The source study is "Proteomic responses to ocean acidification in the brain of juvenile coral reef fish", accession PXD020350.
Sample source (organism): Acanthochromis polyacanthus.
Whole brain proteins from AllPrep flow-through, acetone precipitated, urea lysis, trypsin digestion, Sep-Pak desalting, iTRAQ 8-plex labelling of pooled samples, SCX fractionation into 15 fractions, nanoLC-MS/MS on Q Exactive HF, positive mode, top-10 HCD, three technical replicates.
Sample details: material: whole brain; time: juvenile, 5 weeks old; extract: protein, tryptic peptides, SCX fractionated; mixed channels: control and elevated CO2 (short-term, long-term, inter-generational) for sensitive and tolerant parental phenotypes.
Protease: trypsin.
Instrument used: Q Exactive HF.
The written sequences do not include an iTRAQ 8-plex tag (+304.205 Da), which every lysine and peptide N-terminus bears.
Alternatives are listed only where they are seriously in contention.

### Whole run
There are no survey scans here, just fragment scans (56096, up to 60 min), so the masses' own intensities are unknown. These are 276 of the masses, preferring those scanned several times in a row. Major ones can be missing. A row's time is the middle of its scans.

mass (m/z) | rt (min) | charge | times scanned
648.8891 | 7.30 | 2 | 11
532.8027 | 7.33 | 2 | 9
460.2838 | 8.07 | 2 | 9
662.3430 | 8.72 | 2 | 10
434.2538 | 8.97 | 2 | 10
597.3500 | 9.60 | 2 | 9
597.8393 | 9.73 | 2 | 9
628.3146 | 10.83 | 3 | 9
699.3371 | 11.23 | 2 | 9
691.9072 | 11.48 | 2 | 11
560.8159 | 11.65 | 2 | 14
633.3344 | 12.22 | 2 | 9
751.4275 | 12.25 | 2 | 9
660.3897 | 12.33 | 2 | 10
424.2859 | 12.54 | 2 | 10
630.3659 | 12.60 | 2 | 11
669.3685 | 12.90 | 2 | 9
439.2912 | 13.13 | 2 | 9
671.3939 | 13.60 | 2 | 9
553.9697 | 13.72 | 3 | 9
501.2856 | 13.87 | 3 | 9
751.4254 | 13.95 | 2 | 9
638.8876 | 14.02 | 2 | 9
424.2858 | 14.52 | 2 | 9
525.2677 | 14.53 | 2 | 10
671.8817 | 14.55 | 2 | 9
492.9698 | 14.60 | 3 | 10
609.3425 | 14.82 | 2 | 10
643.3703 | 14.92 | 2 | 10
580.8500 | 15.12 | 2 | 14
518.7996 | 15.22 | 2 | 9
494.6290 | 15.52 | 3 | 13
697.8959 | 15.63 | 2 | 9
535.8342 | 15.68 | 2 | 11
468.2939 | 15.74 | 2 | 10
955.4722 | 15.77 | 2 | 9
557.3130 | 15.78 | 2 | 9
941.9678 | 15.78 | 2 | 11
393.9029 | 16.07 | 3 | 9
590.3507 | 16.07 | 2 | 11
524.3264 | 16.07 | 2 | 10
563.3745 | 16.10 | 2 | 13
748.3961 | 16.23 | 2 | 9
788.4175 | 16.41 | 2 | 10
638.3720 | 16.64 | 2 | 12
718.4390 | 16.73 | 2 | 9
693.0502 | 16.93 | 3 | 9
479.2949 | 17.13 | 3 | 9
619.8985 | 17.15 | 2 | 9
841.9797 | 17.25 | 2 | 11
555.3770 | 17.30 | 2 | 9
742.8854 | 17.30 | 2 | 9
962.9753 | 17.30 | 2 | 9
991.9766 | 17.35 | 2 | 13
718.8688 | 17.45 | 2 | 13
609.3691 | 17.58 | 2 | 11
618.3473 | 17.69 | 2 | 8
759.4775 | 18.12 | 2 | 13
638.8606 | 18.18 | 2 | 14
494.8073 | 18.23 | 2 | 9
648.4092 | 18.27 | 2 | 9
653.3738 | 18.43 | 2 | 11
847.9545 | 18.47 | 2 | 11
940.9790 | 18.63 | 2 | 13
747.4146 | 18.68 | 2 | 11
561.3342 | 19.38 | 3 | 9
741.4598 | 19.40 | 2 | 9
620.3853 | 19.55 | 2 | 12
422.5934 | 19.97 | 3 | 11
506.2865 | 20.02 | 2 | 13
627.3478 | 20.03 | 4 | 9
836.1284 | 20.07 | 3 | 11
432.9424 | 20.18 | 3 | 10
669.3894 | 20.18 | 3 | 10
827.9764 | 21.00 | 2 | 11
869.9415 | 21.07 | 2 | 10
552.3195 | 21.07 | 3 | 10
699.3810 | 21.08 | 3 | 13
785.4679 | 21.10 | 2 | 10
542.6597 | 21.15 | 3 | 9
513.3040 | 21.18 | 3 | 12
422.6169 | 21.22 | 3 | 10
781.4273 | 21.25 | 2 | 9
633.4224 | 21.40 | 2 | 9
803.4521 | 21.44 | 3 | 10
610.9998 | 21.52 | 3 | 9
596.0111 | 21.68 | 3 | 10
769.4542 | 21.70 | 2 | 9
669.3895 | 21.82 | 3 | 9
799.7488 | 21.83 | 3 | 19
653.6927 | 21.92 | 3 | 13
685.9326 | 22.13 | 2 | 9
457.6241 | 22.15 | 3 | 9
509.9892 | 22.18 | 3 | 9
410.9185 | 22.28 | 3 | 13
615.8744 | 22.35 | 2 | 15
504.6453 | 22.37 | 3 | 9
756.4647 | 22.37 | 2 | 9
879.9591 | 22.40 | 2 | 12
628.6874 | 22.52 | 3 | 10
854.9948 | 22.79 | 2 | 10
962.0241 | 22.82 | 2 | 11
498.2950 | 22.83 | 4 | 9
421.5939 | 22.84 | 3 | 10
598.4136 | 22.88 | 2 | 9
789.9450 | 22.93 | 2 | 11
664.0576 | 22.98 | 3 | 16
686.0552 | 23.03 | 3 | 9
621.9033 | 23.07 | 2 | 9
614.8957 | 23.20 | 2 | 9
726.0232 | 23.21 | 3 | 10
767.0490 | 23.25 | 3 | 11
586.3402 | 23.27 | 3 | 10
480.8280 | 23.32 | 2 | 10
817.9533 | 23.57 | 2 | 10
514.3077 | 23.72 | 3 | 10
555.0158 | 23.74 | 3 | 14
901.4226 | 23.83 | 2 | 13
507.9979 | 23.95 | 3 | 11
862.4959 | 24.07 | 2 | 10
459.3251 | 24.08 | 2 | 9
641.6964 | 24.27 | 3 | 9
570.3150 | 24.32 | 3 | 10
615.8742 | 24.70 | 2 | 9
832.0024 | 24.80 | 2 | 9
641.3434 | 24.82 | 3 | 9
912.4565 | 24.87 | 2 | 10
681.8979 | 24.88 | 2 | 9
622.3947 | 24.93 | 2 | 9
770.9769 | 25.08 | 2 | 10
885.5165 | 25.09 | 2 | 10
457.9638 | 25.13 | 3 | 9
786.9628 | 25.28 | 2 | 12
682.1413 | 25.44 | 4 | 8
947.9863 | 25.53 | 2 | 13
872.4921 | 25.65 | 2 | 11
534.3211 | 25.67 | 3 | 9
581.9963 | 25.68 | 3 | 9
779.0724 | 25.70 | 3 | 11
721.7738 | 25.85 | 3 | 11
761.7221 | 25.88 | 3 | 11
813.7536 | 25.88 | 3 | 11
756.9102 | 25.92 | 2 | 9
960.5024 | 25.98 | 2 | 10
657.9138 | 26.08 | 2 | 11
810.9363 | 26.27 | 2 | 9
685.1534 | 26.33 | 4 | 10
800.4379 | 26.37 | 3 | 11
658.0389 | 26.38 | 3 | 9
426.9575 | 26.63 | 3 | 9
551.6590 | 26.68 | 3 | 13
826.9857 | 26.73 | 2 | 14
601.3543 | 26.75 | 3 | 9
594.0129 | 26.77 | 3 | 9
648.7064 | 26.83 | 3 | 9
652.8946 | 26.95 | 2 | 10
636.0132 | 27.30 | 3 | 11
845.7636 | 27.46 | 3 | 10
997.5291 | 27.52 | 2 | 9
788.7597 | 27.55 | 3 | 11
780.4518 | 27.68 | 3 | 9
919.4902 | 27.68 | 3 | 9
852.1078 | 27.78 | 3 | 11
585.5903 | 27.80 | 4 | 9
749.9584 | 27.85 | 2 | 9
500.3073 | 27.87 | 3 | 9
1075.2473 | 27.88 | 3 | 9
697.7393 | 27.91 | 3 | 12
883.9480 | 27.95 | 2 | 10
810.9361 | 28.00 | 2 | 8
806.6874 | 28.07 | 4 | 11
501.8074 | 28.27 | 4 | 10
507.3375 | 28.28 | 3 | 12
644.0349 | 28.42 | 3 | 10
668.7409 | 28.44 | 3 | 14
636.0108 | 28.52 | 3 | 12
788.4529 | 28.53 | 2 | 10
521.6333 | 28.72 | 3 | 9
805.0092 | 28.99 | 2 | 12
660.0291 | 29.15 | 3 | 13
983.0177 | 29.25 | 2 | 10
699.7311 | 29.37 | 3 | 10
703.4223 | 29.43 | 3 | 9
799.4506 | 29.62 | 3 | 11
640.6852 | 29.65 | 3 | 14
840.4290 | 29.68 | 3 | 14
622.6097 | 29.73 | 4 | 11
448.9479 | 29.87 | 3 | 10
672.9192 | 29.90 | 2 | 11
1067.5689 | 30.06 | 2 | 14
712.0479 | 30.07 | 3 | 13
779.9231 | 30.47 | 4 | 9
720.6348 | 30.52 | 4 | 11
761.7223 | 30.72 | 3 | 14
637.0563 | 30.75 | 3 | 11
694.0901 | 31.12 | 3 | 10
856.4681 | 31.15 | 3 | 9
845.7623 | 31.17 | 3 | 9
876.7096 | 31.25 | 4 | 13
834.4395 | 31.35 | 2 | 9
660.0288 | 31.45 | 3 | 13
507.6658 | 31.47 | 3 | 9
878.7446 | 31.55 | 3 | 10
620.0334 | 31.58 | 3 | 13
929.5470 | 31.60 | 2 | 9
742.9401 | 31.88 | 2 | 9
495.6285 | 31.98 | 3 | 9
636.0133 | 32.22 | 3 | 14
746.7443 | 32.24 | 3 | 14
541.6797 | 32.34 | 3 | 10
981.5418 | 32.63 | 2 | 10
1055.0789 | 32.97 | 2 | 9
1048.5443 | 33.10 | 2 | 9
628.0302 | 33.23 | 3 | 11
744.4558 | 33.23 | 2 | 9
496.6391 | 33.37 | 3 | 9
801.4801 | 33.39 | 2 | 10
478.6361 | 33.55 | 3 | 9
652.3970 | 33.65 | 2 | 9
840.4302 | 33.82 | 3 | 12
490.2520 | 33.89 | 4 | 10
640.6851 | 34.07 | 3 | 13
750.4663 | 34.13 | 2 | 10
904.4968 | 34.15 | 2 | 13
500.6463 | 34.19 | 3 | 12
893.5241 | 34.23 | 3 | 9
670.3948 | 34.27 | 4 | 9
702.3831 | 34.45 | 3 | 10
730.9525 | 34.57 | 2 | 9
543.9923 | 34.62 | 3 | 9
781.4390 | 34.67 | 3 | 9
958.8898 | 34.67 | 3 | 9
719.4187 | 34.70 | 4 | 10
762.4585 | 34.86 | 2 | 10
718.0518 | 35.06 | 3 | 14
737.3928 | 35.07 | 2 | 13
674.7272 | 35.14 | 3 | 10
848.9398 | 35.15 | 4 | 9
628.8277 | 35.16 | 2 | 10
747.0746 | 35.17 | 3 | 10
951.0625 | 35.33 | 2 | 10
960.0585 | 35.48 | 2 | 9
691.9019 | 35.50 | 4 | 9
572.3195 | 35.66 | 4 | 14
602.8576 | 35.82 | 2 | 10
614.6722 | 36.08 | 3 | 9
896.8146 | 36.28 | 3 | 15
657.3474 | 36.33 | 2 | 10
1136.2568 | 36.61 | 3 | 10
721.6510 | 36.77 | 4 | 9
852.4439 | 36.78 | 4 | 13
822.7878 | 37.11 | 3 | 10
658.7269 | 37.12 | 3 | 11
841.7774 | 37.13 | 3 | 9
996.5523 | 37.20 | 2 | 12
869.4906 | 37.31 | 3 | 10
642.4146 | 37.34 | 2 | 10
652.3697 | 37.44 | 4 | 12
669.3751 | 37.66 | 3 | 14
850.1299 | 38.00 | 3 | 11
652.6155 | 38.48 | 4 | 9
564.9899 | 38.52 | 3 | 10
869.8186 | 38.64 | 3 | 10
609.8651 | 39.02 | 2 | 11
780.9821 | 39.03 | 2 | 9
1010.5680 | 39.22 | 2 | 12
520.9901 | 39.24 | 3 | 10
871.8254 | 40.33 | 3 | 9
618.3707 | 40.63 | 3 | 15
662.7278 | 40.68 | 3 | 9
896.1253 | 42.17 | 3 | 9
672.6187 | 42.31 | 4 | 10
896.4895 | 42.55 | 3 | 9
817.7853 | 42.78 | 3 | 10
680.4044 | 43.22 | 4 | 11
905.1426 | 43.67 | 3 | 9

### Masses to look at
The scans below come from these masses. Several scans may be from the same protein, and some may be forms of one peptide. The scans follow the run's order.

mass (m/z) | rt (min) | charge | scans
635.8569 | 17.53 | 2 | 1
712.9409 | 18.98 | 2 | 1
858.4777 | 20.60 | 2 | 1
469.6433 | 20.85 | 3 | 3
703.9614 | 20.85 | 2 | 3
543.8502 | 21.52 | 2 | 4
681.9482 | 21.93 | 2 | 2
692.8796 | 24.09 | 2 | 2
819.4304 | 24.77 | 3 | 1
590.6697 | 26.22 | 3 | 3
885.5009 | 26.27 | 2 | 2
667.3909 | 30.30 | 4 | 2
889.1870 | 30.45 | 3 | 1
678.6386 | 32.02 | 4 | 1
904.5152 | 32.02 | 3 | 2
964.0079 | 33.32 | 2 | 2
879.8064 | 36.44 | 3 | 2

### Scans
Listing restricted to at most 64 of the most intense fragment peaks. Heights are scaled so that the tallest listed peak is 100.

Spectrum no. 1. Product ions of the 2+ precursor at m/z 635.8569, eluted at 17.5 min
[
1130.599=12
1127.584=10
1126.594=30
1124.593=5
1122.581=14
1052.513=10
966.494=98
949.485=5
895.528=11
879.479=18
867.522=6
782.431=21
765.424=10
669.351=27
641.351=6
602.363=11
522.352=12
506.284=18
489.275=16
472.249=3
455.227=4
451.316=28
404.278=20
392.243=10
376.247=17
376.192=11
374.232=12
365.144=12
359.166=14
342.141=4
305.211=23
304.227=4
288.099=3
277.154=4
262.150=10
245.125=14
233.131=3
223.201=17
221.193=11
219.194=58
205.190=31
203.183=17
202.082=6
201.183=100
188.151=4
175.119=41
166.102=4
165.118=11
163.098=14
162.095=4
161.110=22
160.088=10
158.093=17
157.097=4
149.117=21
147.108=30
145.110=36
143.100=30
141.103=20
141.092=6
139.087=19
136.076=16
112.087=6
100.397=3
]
Assignment: SNYLLNSR - 99%
Explained peaks: y1 at 175.12, y2 at 262.15, y3 at 376.19, y4 at 489.28, y5 at 602.36, y6 at 765.42, y7 at 879.48, b1 at 392.24, b2 at 506.28, b3 at 669.35, b4 at 782.43, b5 at 895.53, y1-17 at 158.09, y2-17 at 245.13, y3-17 at 359.17, y4-17 at 472.25, a3 at 641.35, a5 at 867.52, R-17 immonium at 112.09, Y immonium at 136.08, intact tag at 305.21

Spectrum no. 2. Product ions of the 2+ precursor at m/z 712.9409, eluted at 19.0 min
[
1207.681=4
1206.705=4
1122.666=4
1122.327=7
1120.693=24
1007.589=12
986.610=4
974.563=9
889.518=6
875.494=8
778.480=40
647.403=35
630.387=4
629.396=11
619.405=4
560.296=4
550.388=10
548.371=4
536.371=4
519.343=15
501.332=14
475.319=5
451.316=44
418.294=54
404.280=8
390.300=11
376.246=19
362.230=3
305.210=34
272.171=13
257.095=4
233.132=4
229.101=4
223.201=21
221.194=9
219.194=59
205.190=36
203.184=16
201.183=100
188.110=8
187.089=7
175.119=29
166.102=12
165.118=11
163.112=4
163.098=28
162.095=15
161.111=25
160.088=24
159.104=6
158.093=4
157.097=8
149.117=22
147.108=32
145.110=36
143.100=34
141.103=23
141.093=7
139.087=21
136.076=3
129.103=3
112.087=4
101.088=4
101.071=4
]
Assignment: LTQPMVK - 98%
Explained peaks: y1 at 451.32, y2 at 550.39, y4 at 778.48, y6 at 1007.59, b1 at 418.29, b2 at 519.34, b3 at 647.40, b5 at 875.49, b6 at 974.56, y5-17 at 889.52, b2-18 at 501.33, b3-18 at 629.40, a1 at 390.30, a3 at 619.41, Q immonium at 101.07, intact tag at 305.21

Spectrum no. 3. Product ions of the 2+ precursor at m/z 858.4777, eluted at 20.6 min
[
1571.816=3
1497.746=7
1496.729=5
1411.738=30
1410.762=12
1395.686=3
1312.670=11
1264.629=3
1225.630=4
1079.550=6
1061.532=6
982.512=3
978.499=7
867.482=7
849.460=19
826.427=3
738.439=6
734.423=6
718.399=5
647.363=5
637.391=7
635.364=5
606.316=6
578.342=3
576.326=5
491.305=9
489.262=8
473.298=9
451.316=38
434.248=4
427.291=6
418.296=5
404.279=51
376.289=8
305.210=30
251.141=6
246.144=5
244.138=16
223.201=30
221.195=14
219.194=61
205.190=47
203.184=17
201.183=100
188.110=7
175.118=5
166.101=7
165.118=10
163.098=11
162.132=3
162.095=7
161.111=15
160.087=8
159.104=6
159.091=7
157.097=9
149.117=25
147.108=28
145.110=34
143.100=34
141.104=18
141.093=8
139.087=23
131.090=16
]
Assignment: VSSGVDETWK - 99%
Explained peaks: y1 at 451.32, y2 at 637.39, y3 at 738.44, y4 at 867.48, y5 at 982.51, y8 at 1225.63, y9 at 1312.67, b1 at 404.28, b2 at 491.31, b3 at 578.34, b4 at 635.36, b5 at 734.42, b6 at 849.46, b7 at 978.50, b8 at 1079.55, b2-18 at 473.30, b8-18 at 1061.53, a1 at 376.29, W immonium at 159.09, intact tag at 305.21

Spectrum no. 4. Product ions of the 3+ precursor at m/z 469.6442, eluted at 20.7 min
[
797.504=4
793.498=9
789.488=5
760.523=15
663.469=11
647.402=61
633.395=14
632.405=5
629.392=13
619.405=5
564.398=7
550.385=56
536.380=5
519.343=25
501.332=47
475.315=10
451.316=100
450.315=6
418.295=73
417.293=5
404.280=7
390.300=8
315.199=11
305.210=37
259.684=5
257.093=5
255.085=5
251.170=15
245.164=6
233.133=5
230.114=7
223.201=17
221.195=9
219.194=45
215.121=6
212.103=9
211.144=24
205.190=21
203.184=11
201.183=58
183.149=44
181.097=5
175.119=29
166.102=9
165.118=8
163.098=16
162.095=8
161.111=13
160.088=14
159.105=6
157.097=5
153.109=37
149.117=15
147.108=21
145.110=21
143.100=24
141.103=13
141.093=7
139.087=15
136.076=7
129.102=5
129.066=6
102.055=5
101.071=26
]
Assignment: LTQPLVK - 99%
Explained peaks: y1 at 451.32, y2 at 550.39, y3 at 663.47, y4 at 760.52, b1 at 418.30, b2 at 519.34, b3 at 647.40, b2-18 at 501.33, b3-18 at 629.39, a1 at 390.30, a3 at 619.41, Q immonium at 101.07, intact tag at 305.21

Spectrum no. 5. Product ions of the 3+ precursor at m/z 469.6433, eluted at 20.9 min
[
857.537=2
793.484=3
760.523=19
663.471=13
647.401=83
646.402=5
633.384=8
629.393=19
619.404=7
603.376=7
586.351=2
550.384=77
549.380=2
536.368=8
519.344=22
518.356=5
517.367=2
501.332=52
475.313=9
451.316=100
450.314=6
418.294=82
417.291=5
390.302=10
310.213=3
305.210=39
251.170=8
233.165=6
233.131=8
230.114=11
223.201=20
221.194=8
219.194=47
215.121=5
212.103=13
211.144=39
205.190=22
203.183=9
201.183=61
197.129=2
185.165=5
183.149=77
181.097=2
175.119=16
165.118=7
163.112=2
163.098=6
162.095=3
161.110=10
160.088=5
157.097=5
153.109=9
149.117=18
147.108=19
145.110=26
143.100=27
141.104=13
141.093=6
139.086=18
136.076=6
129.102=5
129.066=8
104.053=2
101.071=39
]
Same precursor as scan 4 and at about the same time. Recurring here: that scan's b1, b2, b3, y1, y2, y3 and y4.
Assignment: LTQPLVK - 99%
Explained peaks: y1 at 451.32, y2 at 550.38, y3 at 663.47, y4 at 760.52, b1 at 418.29, b2 at 519.34, b3 at 647.40, b5 at 857.54, b2-18 at 501.33, b3-18 at 629.39, a1 at 390.30, a3 at 619.40, internal PL-28 at 183.15, internal PL at 211.14, internal TQ-18 at 212.10, internal TQ at 230.11, internal PLV at 310.21, Q immonium at 101.07, intact tag at 305.21

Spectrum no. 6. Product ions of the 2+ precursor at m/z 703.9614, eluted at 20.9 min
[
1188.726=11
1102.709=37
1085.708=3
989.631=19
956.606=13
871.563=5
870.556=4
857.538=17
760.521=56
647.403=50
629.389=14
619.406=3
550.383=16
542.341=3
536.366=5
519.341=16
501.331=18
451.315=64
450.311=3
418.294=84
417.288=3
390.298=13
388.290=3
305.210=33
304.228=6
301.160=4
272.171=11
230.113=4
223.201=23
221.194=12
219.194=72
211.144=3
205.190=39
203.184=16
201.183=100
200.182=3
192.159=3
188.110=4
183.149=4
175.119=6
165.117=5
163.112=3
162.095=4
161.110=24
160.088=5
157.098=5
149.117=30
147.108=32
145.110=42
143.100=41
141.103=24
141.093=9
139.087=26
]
The same neutral mass as scan 5, at another charge and at about the same time. Recurring here: scan 5's b1, b2, b3, b5, y1, y2 and y4.
Assignment: LTQPLVK - 98%
Explained peaks: y1 at 451.32, y2 at 550.38, y4 at 760.52, y6 at 989.63, b1 at 418.29, b2 at 519.34, b3 at 647.40, b5 at 857.54, b6 at 956.61, y5-17 at 871.56, b2-18 at 501.33, b3-18 at 629.39, a1 at 390.30, a3 at 619.41, intact tag at 305.21

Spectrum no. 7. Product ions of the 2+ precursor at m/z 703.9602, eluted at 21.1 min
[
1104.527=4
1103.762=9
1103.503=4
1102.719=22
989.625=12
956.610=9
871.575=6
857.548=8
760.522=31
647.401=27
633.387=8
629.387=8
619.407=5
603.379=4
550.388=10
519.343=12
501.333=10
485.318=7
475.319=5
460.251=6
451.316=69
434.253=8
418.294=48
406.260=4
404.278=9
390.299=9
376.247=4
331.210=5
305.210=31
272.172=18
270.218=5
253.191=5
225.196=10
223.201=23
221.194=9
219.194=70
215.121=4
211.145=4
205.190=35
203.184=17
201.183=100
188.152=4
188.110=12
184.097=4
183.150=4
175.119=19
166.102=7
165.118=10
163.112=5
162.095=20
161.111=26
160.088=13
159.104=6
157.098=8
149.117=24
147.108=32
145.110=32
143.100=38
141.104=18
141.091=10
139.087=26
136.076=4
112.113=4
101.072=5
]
Same neutral mass as scan 5, in a different charge state and at about the same time. Recurring here: that scan's b1, b2, b3, b5, y1, y2 and y4.
Assignment: LTQPLVK - 95%
Explained peaks: y1 at 451.32, y2 at 550.39, y4 at 760.52, y6 at 989.63, b1 at 418.29, b2 at 519.34, b3 at 647.40, b5 at 857.55, b6 at 956.61, b2-18 at 501.33, b3-18 at 629.39, a1 at 390.30, a3 at 619.41, Q immonium at 101.07, intact tag at 305.21

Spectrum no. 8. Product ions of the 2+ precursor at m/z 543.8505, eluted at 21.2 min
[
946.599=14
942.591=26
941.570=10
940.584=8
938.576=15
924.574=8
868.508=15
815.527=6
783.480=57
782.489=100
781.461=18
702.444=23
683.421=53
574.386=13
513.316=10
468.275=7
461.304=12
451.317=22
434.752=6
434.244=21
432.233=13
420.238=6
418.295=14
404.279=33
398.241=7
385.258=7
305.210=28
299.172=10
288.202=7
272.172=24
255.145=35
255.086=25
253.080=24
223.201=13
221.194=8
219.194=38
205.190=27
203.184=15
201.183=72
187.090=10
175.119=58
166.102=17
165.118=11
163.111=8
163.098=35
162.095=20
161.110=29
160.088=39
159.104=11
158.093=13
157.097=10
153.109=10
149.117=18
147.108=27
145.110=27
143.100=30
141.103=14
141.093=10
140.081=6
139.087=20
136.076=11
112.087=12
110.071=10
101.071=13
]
Assignment: VGIQIPR - 99%
Explained peaks: y1 at 175.12, y2 at 272.17, y3 at 385.26, y4 at 513.32, y6 at 683.42, b1 at 404.28, b2 at 461.30, b3 at 574.39, b4 at 702.44, b5 at 815.53, y1-17 at 158.09, y2-17 at 255.15, internal GIQ at 299.17, Q immonium at 101.07, R-17 immonium at 112.09

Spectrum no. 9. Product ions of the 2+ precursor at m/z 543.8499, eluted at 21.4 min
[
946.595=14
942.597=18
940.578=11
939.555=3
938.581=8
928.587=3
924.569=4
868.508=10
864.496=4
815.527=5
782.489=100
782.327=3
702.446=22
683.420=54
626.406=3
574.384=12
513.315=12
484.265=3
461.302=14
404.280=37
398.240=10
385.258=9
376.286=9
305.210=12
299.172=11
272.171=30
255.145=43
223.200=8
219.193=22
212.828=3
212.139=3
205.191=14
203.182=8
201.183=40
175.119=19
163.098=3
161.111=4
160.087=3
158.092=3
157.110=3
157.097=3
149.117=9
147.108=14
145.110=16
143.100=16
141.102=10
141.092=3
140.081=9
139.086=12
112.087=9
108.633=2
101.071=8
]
Same precursor as scan 8 and at about the same time. Shared peaks include that scan's b3, b4, b5, y1, y2, y3, y4 and y6.
Assignment: VGIQIPR - 99%
Explained peaks: y1 at 175.12, y2 at 272.17, y3 at 385.26, y4 at 513.32, y5 at 626.41, y6 at 683.42, b1 at 404.28, b2 at 461.30, b3 at 574.38, b4 at 702.45, b5 at 815.53, y1-18 at 157.11, y1-17 at 158.09, y2-17 at 255.15, a1 at 376.29, internal GIQ at 299.17, Q immonium at 101.07, R-17 immonium at 112.09, intact tag at 305.21

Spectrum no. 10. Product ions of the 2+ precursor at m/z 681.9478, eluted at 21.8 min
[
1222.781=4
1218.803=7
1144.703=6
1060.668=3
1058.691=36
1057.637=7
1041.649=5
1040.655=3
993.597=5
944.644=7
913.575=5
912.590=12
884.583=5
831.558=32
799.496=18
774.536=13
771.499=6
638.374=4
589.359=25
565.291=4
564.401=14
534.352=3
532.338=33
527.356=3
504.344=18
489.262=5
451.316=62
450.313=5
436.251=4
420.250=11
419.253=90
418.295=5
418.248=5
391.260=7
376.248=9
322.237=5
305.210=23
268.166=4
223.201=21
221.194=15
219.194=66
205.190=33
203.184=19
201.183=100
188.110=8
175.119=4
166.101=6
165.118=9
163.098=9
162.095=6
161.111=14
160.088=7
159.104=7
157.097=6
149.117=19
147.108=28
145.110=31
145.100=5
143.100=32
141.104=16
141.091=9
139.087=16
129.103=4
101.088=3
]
Assignment: NIGPLIK - 99%
Explained peaks: y1 at 451.32, y2 at 564.40, y4 at 774.54, y5 at 831.56, y6 at 944.64, b1 at 419.25, b2 at 532.34, b3 at 589.36, b5 at 799.50, a1 at 391.26, a2 at 504.34, a5 at 771.50, internal IGP at 268.17, intact tag at 305.21

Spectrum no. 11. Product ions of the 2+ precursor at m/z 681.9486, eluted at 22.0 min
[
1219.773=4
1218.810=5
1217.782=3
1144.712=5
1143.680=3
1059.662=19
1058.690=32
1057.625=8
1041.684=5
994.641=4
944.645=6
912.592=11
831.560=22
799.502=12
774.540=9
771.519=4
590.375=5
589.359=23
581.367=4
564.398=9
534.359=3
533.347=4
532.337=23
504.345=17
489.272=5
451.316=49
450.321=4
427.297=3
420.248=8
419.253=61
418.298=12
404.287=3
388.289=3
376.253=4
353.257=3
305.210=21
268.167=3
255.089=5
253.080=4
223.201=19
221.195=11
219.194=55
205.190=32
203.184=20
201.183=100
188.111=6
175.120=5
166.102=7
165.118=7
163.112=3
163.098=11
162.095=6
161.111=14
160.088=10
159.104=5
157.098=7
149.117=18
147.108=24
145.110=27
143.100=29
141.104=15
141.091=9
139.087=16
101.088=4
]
Same precursor as scan 10 and at about the same time. The peaks in common include that scan's b2, b3, b5, y1, y2, y4, y5 and y6.
Assignment: NIGPLIK - 99%
Explained peaks: y1 at 451.32, y2 at 564.40, y4 at 774.54, y5 at 831.56, y6 at 944.65, b1 at 419.25, b2 at 532.34, b3 at 589.36, b5 at 799.50, b6 at 912.59, a2 at 504.35, internal IGP at 268.17, intact tag at 305.21

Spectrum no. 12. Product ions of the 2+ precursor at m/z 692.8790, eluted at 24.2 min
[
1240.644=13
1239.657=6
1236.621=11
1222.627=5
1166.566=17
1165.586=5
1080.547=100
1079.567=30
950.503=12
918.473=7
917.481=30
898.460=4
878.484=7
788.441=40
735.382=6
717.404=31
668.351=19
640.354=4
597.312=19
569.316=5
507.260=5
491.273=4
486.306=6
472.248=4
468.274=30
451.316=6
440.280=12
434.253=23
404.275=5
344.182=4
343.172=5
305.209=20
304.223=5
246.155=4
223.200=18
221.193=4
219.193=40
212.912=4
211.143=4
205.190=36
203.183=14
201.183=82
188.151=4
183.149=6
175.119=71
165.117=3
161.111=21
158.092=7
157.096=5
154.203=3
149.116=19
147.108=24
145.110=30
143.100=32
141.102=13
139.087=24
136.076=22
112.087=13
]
Assignment: YEAPLFNAR - 99%
Explained peaks: y1 at 175.12, y2 at 246.16, y4 at 507.26, y6 at 717.40, y7 at 788.44, y8 at 917.48, b1 at 468.27, b2 at 597.31, b3 at 668.35, b5 at 878.48, y1-17 at 158.09, y3-17 at 343.17, a1 at 440.28, a2 at 569.32, a3 at 640.35, R-17 immonium at 112.09, Y immonium at 136.08, intact tag at 305.21

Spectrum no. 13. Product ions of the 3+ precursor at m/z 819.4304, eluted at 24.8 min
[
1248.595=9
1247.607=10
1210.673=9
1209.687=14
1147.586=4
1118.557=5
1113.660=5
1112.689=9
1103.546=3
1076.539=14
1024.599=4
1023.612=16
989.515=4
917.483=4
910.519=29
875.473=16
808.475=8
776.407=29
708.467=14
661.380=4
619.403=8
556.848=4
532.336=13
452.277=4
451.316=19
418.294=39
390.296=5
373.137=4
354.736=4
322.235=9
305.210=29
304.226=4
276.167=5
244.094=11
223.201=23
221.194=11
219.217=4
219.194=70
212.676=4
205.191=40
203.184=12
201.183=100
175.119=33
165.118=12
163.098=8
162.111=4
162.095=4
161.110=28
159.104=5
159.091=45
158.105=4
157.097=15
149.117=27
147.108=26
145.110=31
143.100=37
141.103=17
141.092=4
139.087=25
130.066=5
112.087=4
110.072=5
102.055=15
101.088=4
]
Assignment: LNEDVNEEWISDKTR - 99%
Explained peaks: y1 at 175.12, y2 at 276.17, y3 at 708.47, y3^2 at 354.74, y5 at 910.52, y6 at 1023.61, y7 at 1209.69, b1 at 418.29, b2 at 532.34, b3 at 661.38, b4 at 776.41, b5 at 875.47, b6 at 989.52, b7 at 1118.56, b8 at 1247.61, a1 at 390.30, internal NEE at 373.14, E immonium at 102.06, R-17 immonium at 112.09, W immonium at 159.09, intact tag at 305.21

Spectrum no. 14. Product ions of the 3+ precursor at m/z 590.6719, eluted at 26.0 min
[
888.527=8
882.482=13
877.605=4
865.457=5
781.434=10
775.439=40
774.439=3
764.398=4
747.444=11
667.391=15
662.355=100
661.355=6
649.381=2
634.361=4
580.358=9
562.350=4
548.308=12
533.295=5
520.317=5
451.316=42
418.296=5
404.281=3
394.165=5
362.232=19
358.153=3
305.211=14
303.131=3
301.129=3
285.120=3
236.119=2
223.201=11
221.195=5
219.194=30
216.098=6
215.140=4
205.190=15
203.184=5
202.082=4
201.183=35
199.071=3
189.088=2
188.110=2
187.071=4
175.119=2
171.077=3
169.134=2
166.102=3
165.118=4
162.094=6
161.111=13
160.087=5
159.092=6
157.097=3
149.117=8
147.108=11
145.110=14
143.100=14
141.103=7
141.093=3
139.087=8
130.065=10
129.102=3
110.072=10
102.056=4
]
Assignment: GWNILTNSEK - 99%
Explained peaks: y1 at 451.32, y2 at 580.36, y3 at 667.39, y4 at 781.43, y5 at 882.48, b1 at 362.23, b2 at 548.31, b3 at 662.36, b4 at 775.44, b5 at 888.53, y2-18 at 562.35, y3-18 at 649.38, y5-17 at 865.46, a2 at 520.32, a3 at 634.36, a4 at 747.44, internal NS at 202.08, internal LT at 215.14, internal TN at 216.10, internal TNS-18 at 285.12, internal WN at 301.13, internal TNS at 303.13, E immonium at 102.06, W immonium at 159.09, intact tag at 305.21

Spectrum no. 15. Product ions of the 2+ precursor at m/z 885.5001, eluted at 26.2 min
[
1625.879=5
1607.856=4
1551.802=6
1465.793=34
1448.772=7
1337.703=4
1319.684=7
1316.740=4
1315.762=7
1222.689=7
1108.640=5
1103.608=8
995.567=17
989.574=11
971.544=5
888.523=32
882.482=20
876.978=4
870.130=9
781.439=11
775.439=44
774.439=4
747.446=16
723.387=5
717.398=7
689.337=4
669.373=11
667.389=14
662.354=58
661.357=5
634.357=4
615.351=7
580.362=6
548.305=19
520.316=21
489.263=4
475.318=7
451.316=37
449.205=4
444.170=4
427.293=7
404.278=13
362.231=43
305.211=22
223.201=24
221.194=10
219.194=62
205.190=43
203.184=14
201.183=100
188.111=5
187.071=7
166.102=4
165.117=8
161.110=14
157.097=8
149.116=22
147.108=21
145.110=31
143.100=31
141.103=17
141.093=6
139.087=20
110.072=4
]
The same neutral mass as scan 14, at another charge and at about the same time. Shared peaks include scan 14's b3, b4, b5, y1, y2, y3, y4 and y5.
Assignment: GWNILTNSEK - 99%
Explained peaks: y1 at 451.32, y2 at 580.36, y3 at 667.39, y4 at 781.44, y5 at 882.48, y6 at 995.57, y7 at 1108.64, y8 at 1222.69, b1 at 362.23, b2 at 548.31, b3 at 662.35, b4 at 775.44, b5 at 888.52, b6 at 989.57, b7 at 1103.61, b9 at 1319.68, a2 at 520.32, a3 at 634.36, a4 at 747.45, p-17^2 at 876.98, intact tag at 305.21

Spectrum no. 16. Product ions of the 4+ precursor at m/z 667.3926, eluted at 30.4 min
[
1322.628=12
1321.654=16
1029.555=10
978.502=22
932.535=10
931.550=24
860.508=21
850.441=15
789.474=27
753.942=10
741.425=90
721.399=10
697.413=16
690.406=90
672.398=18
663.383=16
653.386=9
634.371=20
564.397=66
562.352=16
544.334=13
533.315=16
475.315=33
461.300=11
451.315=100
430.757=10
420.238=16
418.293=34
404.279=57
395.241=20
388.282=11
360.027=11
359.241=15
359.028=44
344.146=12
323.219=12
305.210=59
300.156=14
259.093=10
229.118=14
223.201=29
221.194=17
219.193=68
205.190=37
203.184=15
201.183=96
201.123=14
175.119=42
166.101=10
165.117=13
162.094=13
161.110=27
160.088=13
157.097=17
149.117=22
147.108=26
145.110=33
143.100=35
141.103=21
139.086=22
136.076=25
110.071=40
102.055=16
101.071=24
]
Assignment: VASQVAALDLGYKPGVEAIR with an M+1 precursor - 99%
Explained peaks: y1 at 175.12, y3 at 359.24, y7 at 741.43, y10^2 at 697.41, y11^2 at 753.94, b1 at 404.28, b2 at 475.32, b3 at 562.35, b4 at 690.41, b5 at 789.47, b6 at 860.51, b7 at 931.55, b3-18 at 544.33, b4-18 at 672.40, internal ALD at 300.16, internal GYK at 653.39, Q immonium at 101.07, E immonium at 102.06, Y immonium at 136.08, intact tag at 305.21

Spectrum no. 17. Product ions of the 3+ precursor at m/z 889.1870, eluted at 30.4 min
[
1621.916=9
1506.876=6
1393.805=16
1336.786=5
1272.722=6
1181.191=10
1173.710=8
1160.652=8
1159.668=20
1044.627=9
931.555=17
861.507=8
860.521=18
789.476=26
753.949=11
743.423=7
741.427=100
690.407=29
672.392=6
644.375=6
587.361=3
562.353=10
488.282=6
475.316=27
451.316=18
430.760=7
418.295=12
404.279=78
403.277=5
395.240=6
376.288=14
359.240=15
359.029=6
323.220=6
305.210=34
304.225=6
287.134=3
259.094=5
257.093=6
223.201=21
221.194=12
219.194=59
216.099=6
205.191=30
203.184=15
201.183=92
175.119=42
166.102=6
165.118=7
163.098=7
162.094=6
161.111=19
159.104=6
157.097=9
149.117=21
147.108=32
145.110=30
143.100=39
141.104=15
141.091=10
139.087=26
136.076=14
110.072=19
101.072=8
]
Assignment: VASQVAALDLGYKPGVEAIR - 99%
Explained peaks: y1 at 175.12, y3 at 359.24, y4 at 488.28, y5 at 587.36, y6 at 644.38, y7 at 741.43, y8 at 1173.71, y9 at 1336.79, y10 at 1393.81, y11 at 1506.88, y11^2 at 753.95, y12 at 1621.92, b1 at 404.28, b2 at 475.32, b3 at 562.35, b4 at 690.41, b5 at 789.48, b6 at 860.52, b7 at 931.56, b8 at 1044.63, b9 at 1159.67, b10 at 1272.72, b4-18 at 672.39, b18-17^2 at 1181.19, a1 at 376.29, internal GV at 157.10, internal SQ at 216.10, internal ASQ at 287.13, Q immonium at 101.07, Y immonium at 136.08, intact tag at 305.21

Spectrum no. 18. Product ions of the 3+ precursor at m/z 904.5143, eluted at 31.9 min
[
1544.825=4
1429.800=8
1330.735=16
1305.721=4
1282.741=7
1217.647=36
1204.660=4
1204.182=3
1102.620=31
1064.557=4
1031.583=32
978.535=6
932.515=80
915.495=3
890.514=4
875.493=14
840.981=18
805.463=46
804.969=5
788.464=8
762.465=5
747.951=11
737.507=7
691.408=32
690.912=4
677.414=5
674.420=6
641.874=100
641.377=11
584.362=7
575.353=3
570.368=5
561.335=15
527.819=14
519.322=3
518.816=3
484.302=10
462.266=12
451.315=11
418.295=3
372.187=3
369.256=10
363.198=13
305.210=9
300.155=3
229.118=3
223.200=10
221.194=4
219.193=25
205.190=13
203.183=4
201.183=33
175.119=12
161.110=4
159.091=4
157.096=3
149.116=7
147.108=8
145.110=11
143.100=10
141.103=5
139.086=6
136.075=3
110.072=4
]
Assignment: KTESIDVLDAVGSNIVVSTR - 99%
Explained peaks: y1 at 175.12, y3 at 363.20, y4 at 462.27, y5 at 561.34, y6 at 674.42, y7 at 788.46, y8 at 875.49, y9 at 932.52, y10 at 1031.58, y11 at 1102.62, y12 at 1217.65, y13 at 1330.74, y14 at 1429.80, y15 at 1544.83, b1 at 737.51, b1^2 at 369.26, b3^2 at 484.30, b4^2 at 527.82, b5^2 at 584.36, b6 at 1282.74, b6^2 at 641.87, b7^2 at 691.41, b8^2 at 747.95, b9^2 at 805.46, b10^2 at 840.98, b11^2 at 890.51, y9-17 at 915.50, b4-18^2 at 518.82, b5-18^2 at 575.35, internal VG at 157.10, internal ID at 229.12, internal LDA at 300.16, internal GSNI at 372.19, intact tag at 305.21, b4-18^2+i at 519.32

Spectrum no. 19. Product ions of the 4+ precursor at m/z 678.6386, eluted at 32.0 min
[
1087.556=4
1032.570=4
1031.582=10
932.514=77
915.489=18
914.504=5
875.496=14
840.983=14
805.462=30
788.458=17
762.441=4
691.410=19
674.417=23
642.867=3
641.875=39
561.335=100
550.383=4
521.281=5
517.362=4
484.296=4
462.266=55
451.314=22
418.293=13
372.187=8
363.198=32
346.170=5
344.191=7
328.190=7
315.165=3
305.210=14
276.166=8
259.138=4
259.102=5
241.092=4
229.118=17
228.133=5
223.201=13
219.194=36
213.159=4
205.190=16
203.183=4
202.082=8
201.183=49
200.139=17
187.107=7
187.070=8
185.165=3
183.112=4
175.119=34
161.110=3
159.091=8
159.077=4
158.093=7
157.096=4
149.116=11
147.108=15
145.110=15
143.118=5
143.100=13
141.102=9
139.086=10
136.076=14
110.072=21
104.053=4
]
The same neutral mass as scan 18, in a different charge state and at about the same time. Recurring here: that scan's y3, y4, y5, y6, y7, y8, y9 and y10.
Assignment: KTESIDVLDAVGSNIVVSTR - 99%
Explained peaks: y1 at 175.12, y2 at 276.17, y3 at 363.20, y4 at 462.27, y5 at 561.34, y6 at 674.42, y7 at 788.46, y8 at 875.50, y9 at 932.51, y10 at 1031.58, b6^2 at 641.88, b7^2 at 691.41, b9^2 at 805.46, b10^2 at 840.98, y1-17 at 158.09, y2-17 at 259.14, y3-17 at 346.17, y9-18 at 914.50, y9-17 at 915.49, internal VG at 157.10, internal DA-28 at 159.08, internal VL-28 at 185.17, internal DA at 187.07, internal VS at 187.11, internal NI-28 at 200.14, internal SN at 202.08, internal VL at 213.16, internal NI at 228.13, internal ID at 229.12, internal GSN-18 at 241.09, internal GSN at 259.10, internal SNI at 315.17, internal GSNI at 372.19, intact tag at 305.21

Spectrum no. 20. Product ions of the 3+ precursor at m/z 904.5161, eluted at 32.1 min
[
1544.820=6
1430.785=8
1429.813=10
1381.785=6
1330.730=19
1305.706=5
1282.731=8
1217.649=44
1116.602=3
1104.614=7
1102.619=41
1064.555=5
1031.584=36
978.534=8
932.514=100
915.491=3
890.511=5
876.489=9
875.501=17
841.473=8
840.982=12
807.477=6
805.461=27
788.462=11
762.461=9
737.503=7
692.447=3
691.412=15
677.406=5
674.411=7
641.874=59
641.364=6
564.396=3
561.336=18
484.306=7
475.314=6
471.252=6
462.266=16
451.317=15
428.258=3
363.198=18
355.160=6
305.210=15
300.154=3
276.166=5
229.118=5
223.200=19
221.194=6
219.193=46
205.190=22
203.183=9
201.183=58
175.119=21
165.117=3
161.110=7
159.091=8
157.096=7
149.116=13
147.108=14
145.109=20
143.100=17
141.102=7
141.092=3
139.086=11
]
Same neutral mass as scan 19, at another charge and at about the same time. Shared peaks include scan 19's y3, y4, y5, y6, y7, y8, y9 and y10.
Assignment: KTESIDVLDAVGSNIVVSTR - 99%
Explained peaks: y1 at 175.12, y2 at 276.17, y3 at 363.20, y4 at 462.27, y5 at 561.34, y6 at 674.41, y7 at 788.46, y8 at 875.50, y9 at 932.51, y10 at 1031.58, y11 at 1102.62, y12 at 1217.65, y13 at 1330.73, y14 at 1429.81, y15 at 1544.82, b1 at 737.50, b3^2 at 484.31, b6 at 1282.73, b6^2 at 641.87, b7^2 at 691.41, b9^2 at 805.46, b10^2 at 840.98, b11^2 at 890.51, y9-17 at 915.49, internal VG at 157.10, internal ID at 229.12, internal LDA at 300.15, intact tag at 305.21

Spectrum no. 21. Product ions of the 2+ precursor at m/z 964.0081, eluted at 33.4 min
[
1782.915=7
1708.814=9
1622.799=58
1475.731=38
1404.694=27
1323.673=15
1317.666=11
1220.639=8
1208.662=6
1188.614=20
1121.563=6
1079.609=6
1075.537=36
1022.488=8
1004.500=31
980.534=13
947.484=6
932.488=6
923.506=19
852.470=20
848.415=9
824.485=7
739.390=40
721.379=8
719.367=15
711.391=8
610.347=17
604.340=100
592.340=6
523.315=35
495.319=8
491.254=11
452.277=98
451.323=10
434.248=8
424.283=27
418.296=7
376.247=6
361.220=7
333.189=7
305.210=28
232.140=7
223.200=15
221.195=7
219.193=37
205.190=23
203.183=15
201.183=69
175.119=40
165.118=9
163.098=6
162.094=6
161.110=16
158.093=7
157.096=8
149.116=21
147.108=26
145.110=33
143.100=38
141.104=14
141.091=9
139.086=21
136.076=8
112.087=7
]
Assignment: FASEIAGVEDLGTTGR - 99%
Explained peaks: y1 at 175.12, y2 at 232.14, y3 at 333.19, y5 at 491.25, y6 at 604.34, y7 at 719.37, y8 at 848.42, y9 at 947.48, y10 at 1004.50, y11 at 1075.54, y12 at 1188.61, y13 at 1317.67, y14 at 1404.69, y15 at 1475.73, b1 at 452.28, b2 at 523.32, b3 at 610.35, b4 at 739.39, b5 at 852.47, b6 at 923.51, b7 at 980.53, b8 at 1079.61, b9 at 1208.66, b10 at 1323.67, y1-17 at 158.09, b3-18 at 592.34, b4-18 at 721.38, a1 at 424.28, a2 at 495.32, a5 at 824.49, internal GV at 157.10, R-17 immonium at 112.09, intact tag at 305.21

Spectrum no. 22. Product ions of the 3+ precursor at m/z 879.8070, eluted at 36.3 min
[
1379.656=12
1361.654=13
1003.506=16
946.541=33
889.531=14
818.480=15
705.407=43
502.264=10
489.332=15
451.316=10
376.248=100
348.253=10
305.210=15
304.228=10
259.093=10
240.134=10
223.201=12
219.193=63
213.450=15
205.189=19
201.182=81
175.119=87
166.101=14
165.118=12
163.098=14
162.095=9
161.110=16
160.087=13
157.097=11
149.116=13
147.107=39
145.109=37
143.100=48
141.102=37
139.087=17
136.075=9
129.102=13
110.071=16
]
Assignment: AISELAGVTLPYDTLDEVRDR - 90%
Explained peaks: y1 at 175.12, y8 at 1003.51, y8^2 at 502.26, b1 at 376.25, b2 at 489.33, b4 at 705.41, b5 at 818.48, b6 at 889.53, b7 at 946.54, y11-17 at 1361.65, a1 at 348.25, Y immonium at 136.08, intact tag at 305.21

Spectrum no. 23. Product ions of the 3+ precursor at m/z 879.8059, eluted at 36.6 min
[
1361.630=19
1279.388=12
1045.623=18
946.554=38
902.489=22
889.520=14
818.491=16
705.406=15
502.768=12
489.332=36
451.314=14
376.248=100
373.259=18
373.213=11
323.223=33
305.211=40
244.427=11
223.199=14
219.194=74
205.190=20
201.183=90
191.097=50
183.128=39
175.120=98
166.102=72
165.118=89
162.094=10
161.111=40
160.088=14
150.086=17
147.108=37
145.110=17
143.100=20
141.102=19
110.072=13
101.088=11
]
The same precursor as scan 22 and at about the same time. Shared peaks include scan 22's b1, b2, b4, b5, b6, b7 and y1.
Assignment: AISELAGVTLPYDTLDEVRDR - 90%
Explained peaks: y1 at 175.12, b1 at 376.25, b2 at 489.33, b4 at 705.41, b5 at 818.49, b6 at 889.52, b7 at 946.55, b8 at 1045.62, y11-17 at 1361.63, intact tag at 305.21

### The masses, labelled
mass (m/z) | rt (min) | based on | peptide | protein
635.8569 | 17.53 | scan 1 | SNYLLNSR | NADH-ubiquinone oxidoreductase 75 kDa subunit, mitochondrial (A0A3Q1FZ46)
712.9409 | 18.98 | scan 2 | LTQPMVK | a variant or close relative of NADH-ubiquinone oxidoreductase 75 kDa subunit, mitochondrial (A0A3Q1FZ46)
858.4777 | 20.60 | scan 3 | VSSGVDETWK | a variant or close relative of NADH-ubiquinone oxidoreductase 75 kDa subunit, mitochondrial (A0A3Q1FZ46)
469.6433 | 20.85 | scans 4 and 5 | LTQPLVK | NADH-ubiquinone oxidoreductase 75 kDa subunit, mitochondrial (A0A3Q1FZ46)
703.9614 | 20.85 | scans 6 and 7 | LTQPLVK | NADH-ubiquinone oxidoreductase 75 kDa subunit, mitochondrial (A0A3Q1FZ46)
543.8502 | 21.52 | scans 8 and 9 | VGIQIPR | NADH-ubiquinone oxidoreductase 75 kDa subunit, mitochondrial (A0A3Q1FZ46)
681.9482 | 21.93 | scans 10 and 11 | NIGPLIK | NADH-ubiquinone oxidoreductase 75 kDa subunit, mitochondrial (A0A3Q1FZ46)
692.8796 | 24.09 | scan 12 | YEAPLFNAR | NADH-ubiquinone oxidoreductase 75 kDa subunit, mitochondrial (A0A3Q1FZ46)
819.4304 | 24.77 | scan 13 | LNEDVNEEWISDKTR | NADH-ubiquinone oxidoreductase 75 kDa subunit, mitochondrial (A0A3Q1FZ46)
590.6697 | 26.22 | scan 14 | GWNILTNSEK | NADH-ubiquinone oxidoreductase 75 kDa subunit, mitochondrial (A0A3Q1FZ46)
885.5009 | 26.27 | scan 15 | GWNILTNSEK | NADH-ubiquinone oxidoreductase 75 kDa subunit, mitochondrial (A0A3Q1FZ46)
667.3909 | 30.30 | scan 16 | VASQVAALDLGYKPGVEAIR with an M+1 precursor | a variant or close relative of NADH-ubiquinone oxidoreductase 75 kDa subunit, mitochondrial (A0A3Q1FZ46)
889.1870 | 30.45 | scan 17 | VASQVAALDLGYKPGVEAIR | a variant or close relative of NADH-ubiquinone oxidoreductase 75 kDa subunit, mitochondrial (A0A3Q1FZ46)
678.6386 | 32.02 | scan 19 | KTESIDVLDAVGSNIVVSTR | NADH-ubiquinone oxidoreductase 75 kDa subunit, mitochondrial (A0A3Q1FZ46)
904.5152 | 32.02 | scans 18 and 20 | KTESIDVLDAVGSNIVVSTR | NADH-ubiquinone oxidoreductase 75 kDa subunit, mitochondrial (A0A3Q1FZ46)
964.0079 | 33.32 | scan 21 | FASEIAGVEDLGTTGR | NADH-ubiquinone oxidoreductase 75 kDa subunit, mitochondrial (A0A3Q1FZ46)
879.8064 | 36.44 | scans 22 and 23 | AISELAGVTLPYDTLDEVRDR | a variant or close relative of NADH-ubiquinone oxidoreductase 75 kDa subunit, mitochondrial (A0A3Q1FZ46)

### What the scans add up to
- Scans 1, 2, 3, 4, 5, 6, 7, 8, 9, 10, 11, 12, 13, 14, 15, 16, 17, 18, 19, 20, 21, 22 and 23: 13 peptides of NADH-ubiquinone oxidoreductase 75 kDa subunit, mitochondrial (A0A3Q1FZ46) or of its close relatives.